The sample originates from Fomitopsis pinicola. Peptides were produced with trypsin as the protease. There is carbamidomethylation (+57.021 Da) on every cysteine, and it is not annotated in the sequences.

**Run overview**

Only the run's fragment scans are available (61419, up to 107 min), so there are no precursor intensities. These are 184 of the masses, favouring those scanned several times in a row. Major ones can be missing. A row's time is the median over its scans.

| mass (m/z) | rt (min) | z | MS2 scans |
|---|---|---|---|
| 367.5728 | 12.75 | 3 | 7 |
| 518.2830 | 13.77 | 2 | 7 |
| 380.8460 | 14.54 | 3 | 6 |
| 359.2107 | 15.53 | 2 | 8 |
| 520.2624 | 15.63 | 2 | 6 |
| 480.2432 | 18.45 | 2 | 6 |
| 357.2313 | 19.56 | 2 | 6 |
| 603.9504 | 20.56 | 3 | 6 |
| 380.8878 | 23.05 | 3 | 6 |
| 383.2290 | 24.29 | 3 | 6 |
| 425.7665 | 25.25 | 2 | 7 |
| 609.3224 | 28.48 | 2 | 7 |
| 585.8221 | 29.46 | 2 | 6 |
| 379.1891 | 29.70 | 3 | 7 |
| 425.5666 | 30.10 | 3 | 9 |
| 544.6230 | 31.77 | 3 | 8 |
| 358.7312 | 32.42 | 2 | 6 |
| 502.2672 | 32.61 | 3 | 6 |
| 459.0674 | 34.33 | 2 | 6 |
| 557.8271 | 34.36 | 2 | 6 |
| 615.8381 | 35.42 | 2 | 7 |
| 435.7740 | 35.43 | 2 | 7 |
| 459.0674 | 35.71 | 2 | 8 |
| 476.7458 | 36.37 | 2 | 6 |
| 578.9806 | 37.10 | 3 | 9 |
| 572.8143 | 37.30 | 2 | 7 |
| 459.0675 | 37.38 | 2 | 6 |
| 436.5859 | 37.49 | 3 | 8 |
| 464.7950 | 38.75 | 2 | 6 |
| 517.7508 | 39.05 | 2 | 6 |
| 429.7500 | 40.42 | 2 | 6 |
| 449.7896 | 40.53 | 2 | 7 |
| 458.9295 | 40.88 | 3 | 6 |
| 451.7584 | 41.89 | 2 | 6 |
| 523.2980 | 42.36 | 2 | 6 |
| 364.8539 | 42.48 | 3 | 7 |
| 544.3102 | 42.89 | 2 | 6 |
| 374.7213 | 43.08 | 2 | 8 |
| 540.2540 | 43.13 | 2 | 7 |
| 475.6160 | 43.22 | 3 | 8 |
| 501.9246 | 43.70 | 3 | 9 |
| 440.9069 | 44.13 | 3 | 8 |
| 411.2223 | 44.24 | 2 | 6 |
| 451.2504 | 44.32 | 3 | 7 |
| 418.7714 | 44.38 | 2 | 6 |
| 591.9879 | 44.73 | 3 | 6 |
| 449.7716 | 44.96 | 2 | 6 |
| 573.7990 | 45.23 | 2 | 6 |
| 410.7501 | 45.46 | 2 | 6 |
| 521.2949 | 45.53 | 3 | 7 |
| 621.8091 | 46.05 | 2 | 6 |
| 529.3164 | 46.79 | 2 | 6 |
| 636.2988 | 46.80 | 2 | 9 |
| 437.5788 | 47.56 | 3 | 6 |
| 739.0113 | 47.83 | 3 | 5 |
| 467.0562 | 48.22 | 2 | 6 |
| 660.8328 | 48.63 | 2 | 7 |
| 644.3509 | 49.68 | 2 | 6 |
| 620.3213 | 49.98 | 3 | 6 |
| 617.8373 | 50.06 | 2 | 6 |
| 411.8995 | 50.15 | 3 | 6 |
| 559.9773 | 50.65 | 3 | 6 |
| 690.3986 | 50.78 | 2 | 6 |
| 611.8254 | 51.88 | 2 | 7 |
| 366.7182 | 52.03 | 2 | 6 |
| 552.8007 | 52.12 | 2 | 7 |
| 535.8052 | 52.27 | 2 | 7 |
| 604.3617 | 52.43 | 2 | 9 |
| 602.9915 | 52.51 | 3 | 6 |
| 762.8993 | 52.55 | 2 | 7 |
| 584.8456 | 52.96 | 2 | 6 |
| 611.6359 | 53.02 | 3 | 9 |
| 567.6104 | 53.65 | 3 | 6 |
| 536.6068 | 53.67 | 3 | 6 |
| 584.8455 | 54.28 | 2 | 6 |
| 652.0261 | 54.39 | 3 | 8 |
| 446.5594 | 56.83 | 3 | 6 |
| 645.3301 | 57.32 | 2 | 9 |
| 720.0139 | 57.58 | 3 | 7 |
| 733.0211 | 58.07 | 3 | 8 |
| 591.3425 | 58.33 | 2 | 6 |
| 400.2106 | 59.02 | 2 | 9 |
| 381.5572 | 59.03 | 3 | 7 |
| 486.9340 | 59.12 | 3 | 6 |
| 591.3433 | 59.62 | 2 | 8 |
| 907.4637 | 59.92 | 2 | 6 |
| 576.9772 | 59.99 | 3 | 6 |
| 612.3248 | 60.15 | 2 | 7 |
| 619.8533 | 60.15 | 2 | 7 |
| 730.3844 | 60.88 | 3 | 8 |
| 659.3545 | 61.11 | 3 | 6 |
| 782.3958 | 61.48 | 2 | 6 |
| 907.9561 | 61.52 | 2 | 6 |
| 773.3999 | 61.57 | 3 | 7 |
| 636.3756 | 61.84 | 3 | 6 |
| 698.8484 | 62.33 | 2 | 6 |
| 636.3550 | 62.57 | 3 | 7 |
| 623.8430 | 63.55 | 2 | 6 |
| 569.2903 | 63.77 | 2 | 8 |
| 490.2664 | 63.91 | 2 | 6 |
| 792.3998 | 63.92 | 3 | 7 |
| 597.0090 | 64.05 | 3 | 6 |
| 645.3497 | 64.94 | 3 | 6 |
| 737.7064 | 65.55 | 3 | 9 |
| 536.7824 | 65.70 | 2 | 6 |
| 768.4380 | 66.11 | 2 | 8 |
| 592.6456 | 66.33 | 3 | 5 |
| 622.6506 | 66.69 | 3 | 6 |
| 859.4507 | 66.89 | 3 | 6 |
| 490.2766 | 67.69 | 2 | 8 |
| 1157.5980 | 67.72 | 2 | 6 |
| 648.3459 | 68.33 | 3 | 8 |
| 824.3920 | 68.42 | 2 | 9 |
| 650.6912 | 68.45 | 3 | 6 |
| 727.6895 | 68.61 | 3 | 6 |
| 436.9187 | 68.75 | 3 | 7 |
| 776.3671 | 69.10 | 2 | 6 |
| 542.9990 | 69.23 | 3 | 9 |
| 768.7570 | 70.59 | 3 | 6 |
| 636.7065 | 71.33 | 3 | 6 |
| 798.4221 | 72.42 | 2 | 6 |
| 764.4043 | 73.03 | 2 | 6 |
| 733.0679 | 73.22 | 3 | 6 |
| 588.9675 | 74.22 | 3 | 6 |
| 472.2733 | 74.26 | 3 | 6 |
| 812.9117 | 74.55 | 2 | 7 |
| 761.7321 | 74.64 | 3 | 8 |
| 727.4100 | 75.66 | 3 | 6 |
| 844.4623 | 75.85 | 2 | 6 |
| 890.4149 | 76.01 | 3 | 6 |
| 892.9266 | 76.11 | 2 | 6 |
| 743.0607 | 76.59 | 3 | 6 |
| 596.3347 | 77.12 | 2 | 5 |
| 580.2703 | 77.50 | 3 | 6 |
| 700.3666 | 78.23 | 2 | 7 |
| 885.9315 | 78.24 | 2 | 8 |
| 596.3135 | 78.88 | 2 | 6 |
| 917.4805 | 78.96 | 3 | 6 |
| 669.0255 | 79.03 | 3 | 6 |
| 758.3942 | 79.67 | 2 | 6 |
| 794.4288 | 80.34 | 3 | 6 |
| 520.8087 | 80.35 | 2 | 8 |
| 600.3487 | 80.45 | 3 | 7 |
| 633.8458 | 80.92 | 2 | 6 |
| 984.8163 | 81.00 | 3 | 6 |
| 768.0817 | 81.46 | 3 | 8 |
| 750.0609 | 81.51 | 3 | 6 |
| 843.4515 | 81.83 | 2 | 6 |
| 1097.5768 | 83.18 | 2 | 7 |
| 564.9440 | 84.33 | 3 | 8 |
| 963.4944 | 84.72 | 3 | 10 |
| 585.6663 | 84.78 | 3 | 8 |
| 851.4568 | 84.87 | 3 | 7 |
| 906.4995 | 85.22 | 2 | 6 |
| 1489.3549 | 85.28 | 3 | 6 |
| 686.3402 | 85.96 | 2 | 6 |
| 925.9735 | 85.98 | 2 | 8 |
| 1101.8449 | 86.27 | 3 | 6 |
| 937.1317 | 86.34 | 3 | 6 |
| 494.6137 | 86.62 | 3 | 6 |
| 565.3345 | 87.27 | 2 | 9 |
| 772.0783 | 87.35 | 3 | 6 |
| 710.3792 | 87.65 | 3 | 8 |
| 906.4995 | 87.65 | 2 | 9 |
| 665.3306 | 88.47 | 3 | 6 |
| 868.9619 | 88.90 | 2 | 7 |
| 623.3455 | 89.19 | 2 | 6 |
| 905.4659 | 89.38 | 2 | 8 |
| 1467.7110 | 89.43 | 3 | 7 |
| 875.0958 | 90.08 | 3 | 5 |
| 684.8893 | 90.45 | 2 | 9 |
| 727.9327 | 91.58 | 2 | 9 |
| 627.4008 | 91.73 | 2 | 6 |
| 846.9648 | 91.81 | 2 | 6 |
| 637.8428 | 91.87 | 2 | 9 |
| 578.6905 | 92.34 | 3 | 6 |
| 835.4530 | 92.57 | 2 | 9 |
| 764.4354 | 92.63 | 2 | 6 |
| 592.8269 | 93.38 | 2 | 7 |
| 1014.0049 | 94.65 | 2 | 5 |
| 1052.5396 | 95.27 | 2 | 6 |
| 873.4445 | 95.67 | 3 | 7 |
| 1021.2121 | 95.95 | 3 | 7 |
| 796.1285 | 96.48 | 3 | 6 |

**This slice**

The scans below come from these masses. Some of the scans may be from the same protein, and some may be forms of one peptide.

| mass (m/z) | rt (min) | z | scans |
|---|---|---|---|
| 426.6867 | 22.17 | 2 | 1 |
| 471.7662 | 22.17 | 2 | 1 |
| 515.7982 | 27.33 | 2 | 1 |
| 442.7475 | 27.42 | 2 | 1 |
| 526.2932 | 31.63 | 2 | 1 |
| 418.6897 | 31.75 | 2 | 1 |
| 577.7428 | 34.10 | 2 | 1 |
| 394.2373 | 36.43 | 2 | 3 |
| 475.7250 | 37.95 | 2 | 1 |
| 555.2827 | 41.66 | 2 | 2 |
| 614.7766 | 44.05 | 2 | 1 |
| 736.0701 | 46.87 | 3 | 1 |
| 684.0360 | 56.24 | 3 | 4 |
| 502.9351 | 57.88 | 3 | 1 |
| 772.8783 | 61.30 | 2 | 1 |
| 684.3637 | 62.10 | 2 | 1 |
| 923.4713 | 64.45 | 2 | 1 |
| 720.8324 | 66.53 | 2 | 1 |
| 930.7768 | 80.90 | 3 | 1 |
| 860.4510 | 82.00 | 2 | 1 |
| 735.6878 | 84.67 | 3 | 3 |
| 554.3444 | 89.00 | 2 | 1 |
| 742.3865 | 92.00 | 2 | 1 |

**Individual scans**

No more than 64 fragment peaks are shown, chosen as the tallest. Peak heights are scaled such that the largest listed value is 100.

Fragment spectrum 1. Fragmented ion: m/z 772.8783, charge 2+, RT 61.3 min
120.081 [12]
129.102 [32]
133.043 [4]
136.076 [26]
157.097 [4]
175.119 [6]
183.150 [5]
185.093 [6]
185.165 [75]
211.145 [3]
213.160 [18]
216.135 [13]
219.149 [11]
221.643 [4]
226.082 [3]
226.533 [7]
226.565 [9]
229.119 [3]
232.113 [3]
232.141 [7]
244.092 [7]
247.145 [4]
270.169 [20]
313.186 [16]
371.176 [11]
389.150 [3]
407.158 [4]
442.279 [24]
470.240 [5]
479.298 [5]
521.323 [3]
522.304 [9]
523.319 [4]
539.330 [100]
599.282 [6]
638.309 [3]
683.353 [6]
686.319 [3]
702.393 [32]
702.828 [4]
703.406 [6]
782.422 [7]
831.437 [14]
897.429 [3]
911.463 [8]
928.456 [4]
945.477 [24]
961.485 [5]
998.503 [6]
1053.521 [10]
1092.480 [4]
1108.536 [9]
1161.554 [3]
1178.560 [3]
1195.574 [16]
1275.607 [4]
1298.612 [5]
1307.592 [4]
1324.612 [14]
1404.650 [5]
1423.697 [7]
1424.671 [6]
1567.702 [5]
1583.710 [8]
Annotation: y11 1298.61, b2 +VF 247.15, y1-H2O 129.10, a2 219.15, immonium F 120.08, immonium Y 136.08
Leading candidate: VFSEDNYDTLITK
Match confidence: 60%
Also possible: none
Source protein: Vacuolar protein sorting-associated protein 35 (FOMPIDRAFT_1025930, S8DP57, Fomitopsis schrenkii), if the peptide is right
Likely co-fragmented peptide: LVPSKPLCVESYNEYPPLGR [z=3] - y1 175.12, b2 213.16, y2 232.14, y4 442.28, y5 539.33, y6 702.39, y7 831.44, y8 945.48, y9 1108.54, y10 1195.57, y11 1324.61, y13 1583.71

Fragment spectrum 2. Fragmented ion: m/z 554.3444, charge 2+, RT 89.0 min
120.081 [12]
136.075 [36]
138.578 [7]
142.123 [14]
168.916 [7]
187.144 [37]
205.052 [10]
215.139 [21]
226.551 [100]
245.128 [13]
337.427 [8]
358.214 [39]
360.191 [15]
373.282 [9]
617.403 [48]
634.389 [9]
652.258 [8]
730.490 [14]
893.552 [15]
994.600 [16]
Annotation: y3 +LLK 373.28, y5 +PF 617.40, y6 +L 730.49, y7 +Y 893.55, y8 +T 994.60, b2 +IT 215.14, b3-H2O 360.19, a2 187.14, internal PF 245.13, internal LPF 358.21, immonium F 120.08, immonium Y 136.08
Leading candidate: ITYLPFLLK
Match confidence: 85%
Also possible: LTYLPFLLK (prob. 10%)
Leucine and isoleucine cannot be told apart here.
Source protein: Dihydrolipoamide acetyltransferase component of pyruvate dehydrogenase complex (FOMPIDRAFT_1132983, S8DP46, Fomitopsis schrenkii)

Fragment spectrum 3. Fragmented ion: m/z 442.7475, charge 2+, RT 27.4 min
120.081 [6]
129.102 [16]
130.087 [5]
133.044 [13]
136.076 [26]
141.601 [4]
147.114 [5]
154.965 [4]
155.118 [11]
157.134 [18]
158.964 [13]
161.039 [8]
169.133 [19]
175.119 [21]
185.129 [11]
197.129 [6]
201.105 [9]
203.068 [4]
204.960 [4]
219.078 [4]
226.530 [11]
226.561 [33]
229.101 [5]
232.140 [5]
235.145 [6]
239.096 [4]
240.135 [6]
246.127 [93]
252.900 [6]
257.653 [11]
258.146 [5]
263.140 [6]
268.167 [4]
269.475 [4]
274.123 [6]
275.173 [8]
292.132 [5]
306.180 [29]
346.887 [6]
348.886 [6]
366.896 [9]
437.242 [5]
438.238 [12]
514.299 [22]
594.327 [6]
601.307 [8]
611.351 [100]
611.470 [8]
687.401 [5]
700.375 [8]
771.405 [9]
Annotation: y1 +K 147.11, y2 +Q 275.17, y3 +Y 438.24, y4 +Y 601.31, y5 +V 700.38, y6 +A 771.41, b2 +LA 185.13, y1-H2O 129.10, y1-NH3 130.09, y2-NH3 258.15, a2 157.13, immonium Y 136.08
Leading candidate: LAVYYQK
Match confidence: 99%
Also possible: none
Source protein: Signal recognition particle 54 kDa protein (FOMPIDRAFT_1042441, S8DZZ9, Fomitopsis schrenkii)

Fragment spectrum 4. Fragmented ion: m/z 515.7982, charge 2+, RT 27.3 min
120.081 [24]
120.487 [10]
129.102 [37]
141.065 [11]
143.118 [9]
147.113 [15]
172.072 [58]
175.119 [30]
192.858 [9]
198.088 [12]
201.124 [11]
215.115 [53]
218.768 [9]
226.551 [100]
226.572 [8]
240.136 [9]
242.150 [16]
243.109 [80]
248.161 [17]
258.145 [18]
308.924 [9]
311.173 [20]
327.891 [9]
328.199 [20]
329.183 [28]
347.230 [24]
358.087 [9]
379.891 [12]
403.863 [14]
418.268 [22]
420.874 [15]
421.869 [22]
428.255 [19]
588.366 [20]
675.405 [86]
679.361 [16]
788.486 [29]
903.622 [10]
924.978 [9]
Annotation: y1 +K 147.11, y2 +T 248.16, y3 +V 347.23, y4 +A 418.27, y6 +AV 588.37, y7 +S 675.41, y8 +I 788.49, b3 +GGG 172.07, b4 +A 243.11, y1-H2O 129.10, a4 215.12, internal SAV-H2O 240.14, internal GAI 242.15, internal SAV 258.15, internal GAIS 329.18
Leading candidate: GGGAISAVAVTK
Match confidence: 99%
Also possible: none
Source protein: Signal recognition particle 54 kDa protein (FOMPIDRAFT_1042441, S8DZZ9, Fomitopsis schrenkii)

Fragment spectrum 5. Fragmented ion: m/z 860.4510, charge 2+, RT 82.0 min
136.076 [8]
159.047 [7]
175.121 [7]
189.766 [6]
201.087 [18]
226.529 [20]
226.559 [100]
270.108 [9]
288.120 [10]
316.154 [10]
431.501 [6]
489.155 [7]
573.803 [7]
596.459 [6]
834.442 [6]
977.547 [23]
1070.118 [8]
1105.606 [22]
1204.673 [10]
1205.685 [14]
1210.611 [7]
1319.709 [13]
Annotation: y1 +R 175.12, y8 977.55, y9 +Q 1105.61, y10 +V 1204.67, y11 +D 1319.71, b2 +AE 201.09, b3 +S 288.12, b3-H2O 270.11, internal SLD 316.15, y10 isotope 1205.69
Leading candidate: AESLDVQFELLQTAR
Match confidence: 99%
Also possible: none
Source protein: Vacuolar protein sorting-associated protein 35 (FOMPIDRAFT_1025930, S8DP57, Fomitopsis schrenkii)

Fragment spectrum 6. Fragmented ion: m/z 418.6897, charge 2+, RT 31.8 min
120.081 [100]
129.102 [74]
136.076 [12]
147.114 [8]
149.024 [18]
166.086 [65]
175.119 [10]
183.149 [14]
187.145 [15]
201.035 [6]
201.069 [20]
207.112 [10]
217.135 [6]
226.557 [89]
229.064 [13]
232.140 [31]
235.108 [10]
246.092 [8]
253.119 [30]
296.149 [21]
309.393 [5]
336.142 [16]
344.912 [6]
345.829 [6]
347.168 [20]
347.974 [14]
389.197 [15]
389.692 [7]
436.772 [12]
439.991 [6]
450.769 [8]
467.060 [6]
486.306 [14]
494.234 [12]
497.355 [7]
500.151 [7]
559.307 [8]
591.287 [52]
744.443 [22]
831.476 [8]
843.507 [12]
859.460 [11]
Annotation: y1 +R 175.12, y2 +G 232.14, y3 +D 347.17, y4 +F 494.23, y5 +P 591.29, y5 2+ 296.15, b2 +MN 246.09, b2-NH3 229.06, immonium F 120.08
Leading candidate: MNPFDGR
Match confidence: 99%
Also possible: none
Source protein: UDP-glucuronate decarboxylase (FOMPIDRAFT_1047091, S8FY12, Fomitopsis schrenkii)

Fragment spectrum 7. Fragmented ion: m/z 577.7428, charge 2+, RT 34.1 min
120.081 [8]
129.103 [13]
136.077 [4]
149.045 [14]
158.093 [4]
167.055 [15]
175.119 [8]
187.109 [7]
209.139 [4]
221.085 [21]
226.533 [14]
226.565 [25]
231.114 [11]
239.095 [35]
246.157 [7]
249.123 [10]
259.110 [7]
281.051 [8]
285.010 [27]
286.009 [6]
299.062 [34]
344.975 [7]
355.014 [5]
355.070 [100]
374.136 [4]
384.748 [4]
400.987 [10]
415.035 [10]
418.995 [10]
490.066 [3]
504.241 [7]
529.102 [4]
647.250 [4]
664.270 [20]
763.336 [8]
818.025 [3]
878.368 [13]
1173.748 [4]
Annotation: y1 +R 175.12, y2 +A 246.16, y4 +EE 504.24, y5 +C 664.27, y6 +V 763.34, y7 +D 878.37, y1-NH3 158.09, y5-NH3 647.25, b2-H2O 259.11, b3-H2O 374.14, a2 249.12, immonium F 120.08
Leading candidate: EFDVCEEAR
Match confidence: 99%
Also possible: none
Source protein: Phosphatidylglycerol/phosphatidylinositol transfer protein (DAEQUDRAFT_722363, A0A165T0E3, Daedalea quercina)

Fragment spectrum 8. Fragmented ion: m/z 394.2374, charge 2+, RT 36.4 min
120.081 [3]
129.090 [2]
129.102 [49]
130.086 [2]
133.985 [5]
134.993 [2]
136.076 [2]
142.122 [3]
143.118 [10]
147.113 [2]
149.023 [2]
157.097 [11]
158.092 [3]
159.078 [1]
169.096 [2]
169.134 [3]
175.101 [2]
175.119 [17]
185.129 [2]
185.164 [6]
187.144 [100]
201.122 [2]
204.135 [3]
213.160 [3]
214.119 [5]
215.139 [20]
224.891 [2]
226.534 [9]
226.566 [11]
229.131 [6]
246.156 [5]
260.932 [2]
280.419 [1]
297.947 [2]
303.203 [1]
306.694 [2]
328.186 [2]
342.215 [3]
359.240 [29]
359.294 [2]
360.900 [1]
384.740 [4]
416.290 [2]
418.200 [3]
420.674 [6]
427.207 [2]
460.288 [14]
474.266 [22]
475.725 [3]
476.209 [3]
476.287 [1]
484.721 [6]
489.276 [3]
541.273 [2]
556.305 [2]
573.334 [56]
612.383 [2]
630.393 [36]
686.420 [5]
Annotation: none
Leading candidate: no peptide assigned

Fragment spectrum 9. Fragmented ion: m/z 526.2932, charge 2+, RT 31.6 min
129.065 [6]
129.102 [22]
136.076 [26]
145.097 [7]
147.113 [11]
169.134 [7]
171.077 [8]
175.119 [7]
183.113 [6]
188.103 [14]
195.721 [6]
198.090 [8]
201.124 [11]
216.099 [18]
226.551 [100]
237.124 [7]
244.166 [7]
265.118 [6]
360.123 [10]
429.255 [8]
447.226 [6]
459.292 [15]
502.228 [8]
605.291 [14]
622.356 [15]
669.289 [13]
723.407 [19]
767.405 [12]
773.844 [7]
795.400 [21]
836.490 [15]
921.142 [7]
Annotation: y1 +K 147.11, y4 +IQA 459.29, y5 +Y 622.36, y6 +T 723.41, y7 +L 836.49, b2 +NT 216.10, y1-H2O 129.10, y2-NH3 201.12, b2-H2O 198.09, a2 188.10, immonium Y 136.08
Leading candidate: NTLTYIQAK
Match confidence: 99%
Also possible: none
Source protein: Vacuolar protein sorting-associated protein 35 (FOMPIDRAFT_1025930, S8DP57, Fomitopsis schrenkii)

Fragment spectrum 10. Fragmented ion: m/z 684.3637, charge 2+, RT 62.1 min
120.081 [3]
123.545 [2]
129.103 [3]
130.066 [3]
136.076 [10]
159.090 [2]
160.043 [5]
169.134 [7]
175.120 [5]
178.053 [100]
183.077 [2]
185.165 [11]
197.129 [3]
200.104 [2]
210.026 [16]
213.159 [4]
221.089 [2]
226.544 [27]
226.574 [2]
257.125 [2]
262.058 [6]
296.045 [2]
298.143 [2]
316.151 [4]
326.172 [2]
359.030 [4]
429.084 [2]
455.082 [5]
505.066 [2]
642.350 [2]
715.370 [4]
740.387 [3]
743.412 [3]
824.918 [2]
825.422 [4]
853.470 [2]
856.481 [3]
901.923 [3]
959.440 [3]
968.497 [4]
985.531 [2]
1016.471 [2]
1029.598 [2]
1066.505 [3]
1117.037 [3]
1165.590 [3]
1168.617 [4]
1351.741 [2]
Annotation: y1 +R 175.12, y6 740.39, y7 +L 853.47, y8 +D 968.50, y10 +SL 1168.62, b2 +AQ 200.10, b2-NH3 183.08, immonium Y 136.08
Leading candidate: AQSLDLTYSLTR
Match confidence: 90%
Also possible: none
Source protein: K Homology domain-containing protein (FOMPIDRAFT_148739, S8EG84, Fomitopsis schrenkii)

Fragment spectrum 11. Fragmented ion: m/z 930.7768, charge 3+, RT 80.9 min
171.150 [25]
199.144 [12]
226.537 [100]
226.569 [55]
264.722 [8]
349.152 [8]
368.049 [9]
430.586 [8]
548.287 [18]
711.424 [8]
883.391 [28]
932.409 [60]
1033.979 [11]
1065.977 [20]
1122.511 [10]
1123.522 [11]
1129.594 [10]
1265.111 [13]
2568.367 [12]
Annotation: y5 548.29, y8 +YGD 883.39, y19 2+ 1065.98, y20 2+ +I 1122.51, b2 +VV 199.14, y19-CH4SO 2+ 1033.98, a2 171.15, internal SNF 349.15
Leading candidate: VVSNFIMQALRGEDM[Oxidation]TVYGDGSQTR
Match confidence: 40%
Also possible: VVSNFIM[Oxidation]QALRGEDMTVYGDGSQTR (prob. 20%)
The fragments leave the site open.
Source protein: UDP-glucuronate decarboxylase (FOMPIDRAFT_1047091, S8FY12, Fomitopsis schrenkii), if the peptide is right

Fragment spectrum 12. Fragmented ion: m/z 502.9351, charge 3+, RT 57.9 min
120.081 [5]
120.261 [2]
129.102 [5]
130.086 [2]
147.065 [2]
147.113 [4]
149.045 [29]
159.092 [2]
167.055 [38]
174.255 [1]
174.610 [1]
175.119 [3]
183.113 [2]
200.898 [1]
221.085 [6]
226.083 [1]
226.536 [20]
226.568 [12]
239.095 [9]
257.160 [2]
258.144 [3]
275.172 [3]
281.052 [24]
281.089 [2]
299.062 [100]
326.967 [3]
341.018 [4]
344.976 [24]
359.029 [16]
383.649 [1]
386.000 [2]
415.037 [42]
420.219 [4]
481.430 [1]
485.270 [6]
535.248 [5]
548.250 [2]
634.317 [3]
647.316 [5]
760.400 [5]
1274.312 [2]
Annotation: y1 +R 175.12, y4 +TSG 420.22, y5 +D 535.25, y6 +V 634.32, b4 548.25, b5 +V 647.32, b6 +I 760.40, immonium F 120.08
Leading candidate: ERFDVIIVDTSGR
Match confidence: 90%
Also possible: none
Source protein: Signal recognition particle 54 kDa protein (FOMPIDRAFT_1042441, S8DZZ9, Fomitopsis schrenkii)

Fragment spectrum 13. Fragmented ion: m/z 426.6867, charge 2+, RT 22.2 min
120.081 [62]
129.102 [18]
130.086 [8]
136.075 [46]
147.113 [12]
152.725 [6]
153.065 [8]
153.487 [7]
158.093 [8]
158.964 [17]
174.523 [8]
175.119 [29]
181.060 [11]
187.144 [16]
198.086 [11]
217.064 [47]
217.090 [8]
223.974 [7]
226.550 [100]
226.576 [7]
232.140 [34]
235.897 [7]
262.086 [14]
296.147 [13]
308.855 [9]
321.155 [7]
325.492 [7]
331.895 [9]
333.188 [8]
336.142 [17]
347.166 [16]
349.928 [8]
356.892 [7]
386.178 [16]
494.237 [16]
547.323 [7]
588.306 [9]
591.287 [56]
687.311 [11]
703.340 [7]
Relative to scan 6, this peptide measures about 15.99 Da heavier. Recurring here: that scan's y1, y2, y3, y4, y5 and y5 2+. Shifted by that mass: that scan's b2 to 262.09.
Annotation: y1 +R 175.12, y2 +G 232.14, y3 +D 347.17, y4 +F 494.24, y5 +P 591.29, y5 2+ 296.15, b2 +M[Oxidation]N 262.09, y1-NH3 158.09, b2-CH4SO 198.09, immonium F 120.08
Leading candidate: M[Oxidation]NPFDGR
Match confidence: 99%
Also possible: none
Source protein: UDP-glucuronate decarboxylase (FOMPIDRAFT_1047091, S8FY12, Fomitopsis schrenkii)

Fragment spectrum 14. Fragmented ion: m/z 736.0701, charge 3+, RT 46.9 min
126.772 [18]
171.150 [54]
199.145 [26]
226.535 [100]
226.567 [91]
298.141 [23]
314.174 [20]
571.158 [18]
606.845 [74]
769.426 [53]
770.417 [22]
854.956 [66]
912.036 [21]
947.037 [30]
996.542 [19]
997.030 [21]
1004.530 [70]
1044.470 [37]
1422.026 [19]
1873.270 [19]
Annotation: y11 2+ 606.85, y14 2+ +PID 769.43, y16 2+ +GN 854.96, y18 2+ +AL 947.04, y19 2+ +D 1004.53, b2 +VV 199.15, b3 +D 314.17, a2 171.15
Leading candidate: VVDALGNPIDGKGPINVSERR
Match confidence: 90%
Also possible: none
Source protein: ATP synthase subunit alpha (FOMPIDRAFT_159392, S8DM23, Fomitopsis schrenkii)

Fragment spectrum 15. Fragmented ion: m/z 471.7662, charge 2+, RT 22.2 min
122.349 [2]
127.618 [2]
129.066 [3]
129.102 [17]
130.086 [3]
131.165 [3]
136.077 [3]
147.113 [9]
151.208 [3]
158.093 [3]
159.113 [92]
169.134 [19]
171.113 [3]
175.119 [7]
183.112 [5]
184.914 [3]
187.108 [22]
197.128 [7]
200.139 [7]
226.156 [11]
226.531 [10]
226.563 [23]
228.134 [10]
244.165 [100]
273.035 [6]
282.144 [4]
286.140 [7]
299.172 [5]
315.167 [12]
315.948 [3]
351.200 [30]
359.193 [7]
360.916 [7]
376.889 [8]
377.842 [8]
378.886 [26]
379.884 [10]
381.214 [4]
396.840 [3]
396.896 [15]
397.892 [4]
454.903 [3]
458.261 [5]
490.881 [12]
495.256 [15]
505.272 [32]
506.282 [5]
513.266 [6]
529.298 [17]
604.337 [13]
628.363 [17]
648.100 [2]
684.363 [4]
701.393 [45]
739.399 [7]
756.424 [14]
Annotation: none
Leading candidate: none found

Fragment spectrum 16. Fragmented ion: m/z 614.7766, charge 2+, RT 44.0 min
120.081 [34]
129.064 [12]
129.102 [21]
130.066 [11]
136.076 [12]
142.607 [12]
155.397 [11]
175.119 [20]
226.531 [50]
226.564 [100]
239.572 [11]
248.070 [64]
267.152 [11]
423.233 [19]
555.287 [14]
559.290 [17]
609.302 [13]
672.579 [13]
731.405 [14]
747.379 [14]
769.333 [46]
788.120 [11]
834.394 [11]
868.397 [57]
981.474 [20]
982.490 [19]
Annotation: y1 +R 175.12, y3 +TF 423.23, y5 +AD 609.30, y6 +C 769.33, y7 +V 868.40, y8 +I 981.47, b2 +SC 248.07, immonium F 120.08
Leading candidate: SCIVCADTFR
Match confidence: 99%
Also possible: none
Source protein: Signal recognition particle 54 kDa protein (FOMPIDRAFT_1042441, S8DZZ9, Fomitopsis schrenkii)

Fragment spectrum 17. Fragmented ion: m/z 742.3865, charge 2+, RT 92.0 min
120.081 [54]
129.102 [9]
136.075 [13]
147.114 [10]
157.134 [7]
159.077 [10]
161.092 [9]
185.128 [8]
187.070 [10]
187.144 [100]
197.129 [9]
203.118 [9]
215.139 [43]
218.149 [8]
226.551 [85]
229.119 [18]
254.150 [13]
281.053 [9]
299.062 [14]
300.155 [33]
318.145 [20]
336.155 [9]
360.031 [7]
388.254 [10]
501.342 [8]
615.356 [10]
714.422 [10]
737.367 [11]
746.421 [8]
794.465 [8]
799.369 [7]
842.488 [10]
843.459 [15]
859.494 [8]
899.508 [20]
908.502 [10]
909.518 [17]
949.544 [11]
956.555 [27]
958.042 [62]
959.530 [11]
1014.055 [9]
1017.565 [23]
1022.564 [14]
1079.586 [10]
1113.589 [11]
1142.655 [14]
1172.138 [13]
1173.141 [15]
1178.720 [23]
Annotation: y1 +K 147.11, y2 +A 218.15, y4 +GL 388.25, y5 +L 501.34, y7 +NM 746.42, y8 +L 859.49, y10 +GT 1017.57, b3 +TSF 336.16, y1-H2O 129.10, y6-NH3 615.36, y8-NH3 842.49, b3-H2O 318.15, a2 161.09, immonium F 120.08
Leading candidate: TSFMGTLNMLGLAK
Match confidence: 99%
Also possible: none
Source protein: UDP-glucuronate decarboxylase (FOMPIDRAFT_1047091, S8FY12, Fomitopsis schrenkii)

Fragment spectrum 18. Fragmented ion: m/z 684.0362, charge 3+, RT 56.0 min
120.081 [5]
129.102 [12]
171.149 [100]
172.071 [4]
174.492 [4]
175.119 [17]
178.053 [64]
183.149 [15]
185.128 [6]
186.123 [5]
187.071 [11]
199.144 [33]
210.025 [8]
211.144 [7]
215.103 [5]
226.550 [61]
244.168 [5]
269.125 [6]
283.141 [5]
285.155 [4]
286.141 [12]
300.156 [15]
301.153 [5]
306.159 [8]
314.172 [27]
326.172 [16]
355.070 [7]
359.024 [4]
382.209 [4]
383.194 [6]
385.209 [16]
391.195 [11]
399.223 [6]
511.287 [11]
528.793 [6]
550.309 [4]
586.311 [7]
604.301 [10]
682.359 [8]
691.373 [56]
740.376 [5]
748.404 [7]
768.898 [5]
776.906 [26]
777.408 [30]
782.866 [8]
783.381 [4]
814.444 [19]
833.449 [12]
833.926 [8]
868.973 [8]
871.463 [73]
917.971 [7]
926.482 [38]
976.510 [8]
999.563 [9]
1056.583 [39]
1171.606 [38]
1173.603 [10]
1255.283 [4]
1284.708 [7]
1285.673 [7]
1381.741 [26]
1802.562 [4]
Against scan 14, the neutral mass is about 156.10 Da lighter. Recurring here: scan 14's b2 and b3. Moved by the same mass, divided by the ion's charge: that scan's y11 2+ to 528.79 (y10 2+ here), y14 2+ to 691.37 (y13 2+ here), y16 2+ to 776.91 (y15 2+ here), y18 2+ to 868.97 (y17 2+ here), y19 2+ to 926.48 (y18 2+ here).
Annotation: y1 +R 175.12, y3 +SE 391.20, y5 +NV 604.30, y7 +PI 814.44, y8 +G 871.46, y9 +K 999.56, y10 +G 1056.58, y10 2+ 528.79, y11 +D 1171.61, y11 2+ 586.31, y12 +I 1284.71, y13 +P 1381.74, y13 2+ 691.37, y14 2+ +N 748.40, y15 2+ +G 776.91, y16 2+ +L 833.45, y17 2+ +A 868.97, y18 2+ +D 926.48, b2 +VV 199.14, b3 +D 314.17, b4 +A 385.21, y18-NH3 2+ 917.97, b10-H2O 976.51, a2 171.15, internal GN 172.07, internal PI-CO 183.15, internal AL 185.13, internal GK 186.12, internal DA 187.07, internal PI 211.14, internal VD 215.10, internal GNP 269.13, internal LGN 285.16, internal VDA 286.14, internal DAL 300.16, internal DGK 301.15, internal PID 326.17, internal LGNP 382.21, internal PIDG 383.19, internal VDAL 399.22, internal PIDGK 511.29, y15 2+ isotope 777.41
Leading candidate: VVDALGNPIDGKGPINVSER
Match confidence: 99%
Also possible: none
Source protein: ATP synthase subunit alpha (FOMPIDRAFT_159392, S8DM23, Fomitopsis schrenkii)

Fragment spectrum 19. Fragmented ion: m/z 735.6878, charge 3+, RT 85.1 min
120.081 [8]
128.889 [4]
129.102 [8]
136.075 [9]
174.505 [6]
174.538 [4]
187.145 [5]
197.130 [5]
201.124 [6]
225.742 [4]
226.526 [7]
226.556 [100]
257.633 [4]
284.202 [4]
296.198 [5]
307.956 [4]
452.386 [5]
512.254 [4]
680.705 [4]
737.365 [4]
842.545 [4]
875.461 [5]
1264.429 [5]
Annotation: none
Leading candidate: no peptide assigned

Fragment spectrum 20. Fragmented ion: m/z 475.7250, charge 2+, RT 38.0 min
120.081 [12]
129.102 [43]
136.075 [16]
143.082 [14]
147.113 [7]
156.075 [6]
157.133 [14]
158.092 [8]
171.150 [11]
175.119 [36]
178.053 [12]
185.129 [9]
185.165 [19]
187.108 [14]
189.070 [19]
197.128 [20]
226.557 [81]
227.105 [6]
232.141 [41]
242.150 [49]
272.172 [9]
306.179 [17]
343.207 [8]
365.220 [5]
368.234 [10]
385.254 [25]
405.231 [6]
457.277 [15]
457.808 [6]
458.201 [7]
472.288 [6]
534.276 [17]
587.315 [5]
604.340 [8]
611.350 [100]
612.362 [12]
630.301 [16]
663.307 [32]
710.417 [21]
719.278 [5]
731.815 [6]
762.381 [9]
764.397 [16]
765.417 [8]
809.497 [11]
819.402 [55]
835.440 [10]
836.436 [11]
Annotation: y1 +R 175.12, y3 +MV 405.23, y4 +E 534.28, y5 +E 663.31, y6 +V 762.38, y7 +G 819.40, b2 +MG 189.07, y1-NH3 158.09
Leading candidate: MGVEEMVR
Match confidence: 99%
Also possible: none
Source protein: UDP-glucuronate decarboxylase (FOMPIDRAFT_1047091, S8FY12, Fomitopsis schrenkii)
Likely co-fragmented peptide: AAVVPEPLR [z=2] - b2 143.08, b3 242.15, y3 385.25, y5 611.35, y6 710.42

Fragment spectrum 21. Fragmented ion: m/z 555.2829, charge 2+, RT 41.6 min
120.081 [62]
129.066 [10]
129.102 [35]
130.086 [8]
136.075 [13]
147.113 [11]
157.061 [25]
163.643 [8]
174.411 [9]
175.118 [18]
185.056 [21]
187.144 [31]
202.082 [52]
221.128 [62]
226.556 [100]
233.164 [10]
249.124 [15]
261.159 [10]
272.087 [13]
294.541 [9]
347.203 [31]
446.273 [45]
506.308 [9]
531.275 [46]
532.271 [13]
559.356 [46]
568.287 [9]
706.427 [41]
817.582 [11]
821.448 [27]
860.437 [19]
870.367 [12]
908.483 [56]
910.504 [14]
Annotation: y1 +R 175.12, y3 +TA 347.20, y4 +V 446.27, y5 +L 559.36, y6 +F 706.43, y7 +D 821.45, y8 +S 908.48, b2 +SN 202.08, b2-NH3 185.06, b3-NH3 272.09, internal FL-CO 233.16, internal FL 261.16, immonium F 120.08
Leading candidate: SNSDFLVTAR
Match confidence: 99%
Also possible: none
Source protein: K Homology domain-containing protein (FOMPIDRAFT_148739, S8EG84, Fomitopsis schrenkii)

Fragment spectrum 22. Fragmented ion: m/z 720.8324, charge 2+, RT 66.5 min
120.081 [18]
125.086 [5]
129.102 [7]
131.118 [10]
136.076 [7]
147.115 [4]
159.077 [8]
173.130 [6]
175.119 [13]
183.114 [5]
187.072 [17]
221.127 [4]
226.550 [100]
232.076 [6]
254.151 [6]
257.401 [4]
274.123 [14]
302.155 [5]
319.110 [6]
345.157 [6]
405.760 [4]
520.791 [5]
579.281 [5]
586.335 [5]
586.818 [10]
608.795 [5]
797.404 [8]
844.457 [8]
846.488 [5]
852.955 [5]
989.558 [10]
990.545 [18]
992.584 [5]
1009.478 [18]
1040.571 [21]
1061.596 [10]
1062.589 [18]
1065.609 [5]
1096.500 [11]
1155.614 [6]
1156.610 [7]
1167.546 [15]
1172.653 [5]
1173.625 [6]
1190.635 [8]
Annotation: y1 +R 175.12, y5 579.28, y7 +FA 797.40, y9 +PD 1009.48, y10 +S 1096.50, y11 +A 1167.55, b2 +IC 274.12, b3 +A 345.16, internal CAS 319.11, immonium F 120.08
Leading candidate: ICASPDFAAFADR
Match confidence: 99%
Also possible: none
Source protein: K Homology domain-containing protein (FOMPIDRAFT_148739, S8EG84, Fomitopsis schrenkii)

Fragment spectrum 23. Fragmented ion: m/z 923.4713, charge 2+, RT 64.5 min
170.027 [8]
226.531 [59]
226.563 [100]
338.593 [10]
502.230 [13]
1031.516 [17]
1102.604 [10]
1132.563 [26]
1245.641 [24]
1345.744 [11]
Annotation: y10 1031.52, y11 +T 1132.56, y12 +I 1245.64, b4 502.23
Leading candidate: VCELVITGQGDSVELAR
Match confidence: 90%
Also possible: none
Source protein: K Homology domain-containing protein (FOMPIDRAFT_148739, S8EG84, Fomitopsis schrenkii)

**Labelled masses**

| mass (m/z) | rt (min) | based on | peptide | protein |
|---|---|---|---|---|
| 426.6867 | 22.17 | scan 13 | M[Oxidation]NPFDGR | UDP-glucuronate decarboxylase (S8FY12) |
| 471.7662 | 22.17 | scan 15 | unlabelled | - |
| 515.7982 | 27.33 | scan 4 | GGGAISAVAVTK | Signal recognition particle 54 kDa protein (S8DZZ9) |
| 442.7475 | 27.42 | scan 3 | LAVYYQK | Signal recognition particle 54 kDa protein (S8DZZ9) |
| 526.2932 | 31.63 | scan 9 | NTLTYIQAK | Vacuolar protein sorting-associated protein 35 (S8DP57) |
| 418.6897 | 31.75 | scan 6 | MNPFDGR | UDP-glucuronate decarboxylase (S8FY12) |
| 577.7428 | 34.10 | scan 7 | EFDVCEEAR | Phosphatidylglycerol/phosphatidylinositol transfer protein (A0A165T0E3) |
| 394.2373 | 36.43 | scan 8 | unlabelled | - |
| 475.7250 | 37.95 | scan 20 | MGVEEMVR | UDP-glucuronate decarboxylase (S8FY12) |
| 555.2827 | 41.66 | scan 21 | SNSDFLVTAR | K Homology domain-containing protein (S8EG84) |
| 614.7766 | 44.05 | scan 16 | SCIVCADTFR | Signal recognition particle 54 kDa protein (S8DZZ9) |
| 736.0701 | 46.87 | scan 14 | VVDALGNPIDGKGPINVSERR | ATP synthase subunit alpha (S8DM23) |
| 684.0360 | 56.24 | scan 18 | VVDALGNPIDGKGPINVSER | ATP synthase subunit alpha (S8DM23) |
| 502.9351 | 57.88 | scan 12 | ERFDVIIVDTSGR | Signal recognition particle 54 kDa protein (S8DZZ9) |
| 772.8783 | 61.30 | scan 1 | VFSEDNYDTLITK (uncertain) | Vacuolar protein sorting-associated protein 35 (S8DP57), if the peptide is right |
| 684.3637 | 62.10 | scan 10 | AQSLDLTYSLTR | K Homology domain-containing protein (S8EG84) |
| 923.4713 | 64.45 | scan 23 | VCELVITGQGDSVELAR | K Homology domain-containing protein (S8EG84) |
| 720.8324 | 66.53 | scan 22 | ICASPDFAAFADR | K Homology domain-containing protein (S8EG84) |
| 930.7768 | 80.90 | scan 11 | VVSNFIMQALRGEDM[Oxidation]TVYGDGSQTR (only a guess) | UDP-glucuronate decarboxylase (S8FY12), if the peptide is right |
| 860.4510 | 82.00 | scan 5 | AESLDVQFELLQTAR | Vacuolar protein sorting-associated protein 35 (S8DP57) |
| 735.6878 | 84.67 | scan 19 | unlabelled | - |
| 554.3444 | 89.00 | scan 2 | ITYLPFLLK | Dihydrolipoamide acetyltransferase component of pyruvate dehydrogenase complex (S8DP46) |
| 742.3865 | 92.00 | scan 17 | TSFMGTLNMLGLAK | UDP-glucuronate decarboxylase (S8FY12) |

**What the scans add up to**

- Scans 3, 4, 12 and 16: 4 peptides of Signal recognition particle 54 kDa protein (FOMPIDRAFT_1042441, S8DZZ9, Fomitopsis schrenkii). These scans cover residues 126-132, 137-146, 187-199 and 261-272 of its 569 residues.
- Scans 5 and 9: 2 peptides of Vacuolar protein sorting-associated protein 35 (FOMPIDRAFT_1025930, S8DP57, Fomitopsis schrenkii). These scans cover residues 617-631 and 923-931 of its 964 residues. Scan 1 may belong here too.
- Scans 6, 13, 17 and 20: 3 peptides of UDP-glucuronate decarboxylase (FOMPIDRAFT_1047091, S8FY12, Fomitopsis schrenkii). These scans cover residues 187-200, 275-281 and 402-409 of its 420 residues. Scan 11 may belong here too.
- Scans 10, 21, 22 and 23: 4 peptides of K Homology domain-containing protein (FOMPIDRAFT_148739, S8EG84, Fomitopsis schrenkii). These scans cover residues 189-205, 695-707, 744-753 and 915-926 of its 1009 residues.
- Scans 14 and 18: 2 peptides of ATP synthase subunit alpha (FOMPIDRAFT_159392, S8DM23, Fomitopsis schrenkii). These scans cover residues 142-162 of its 544 residues.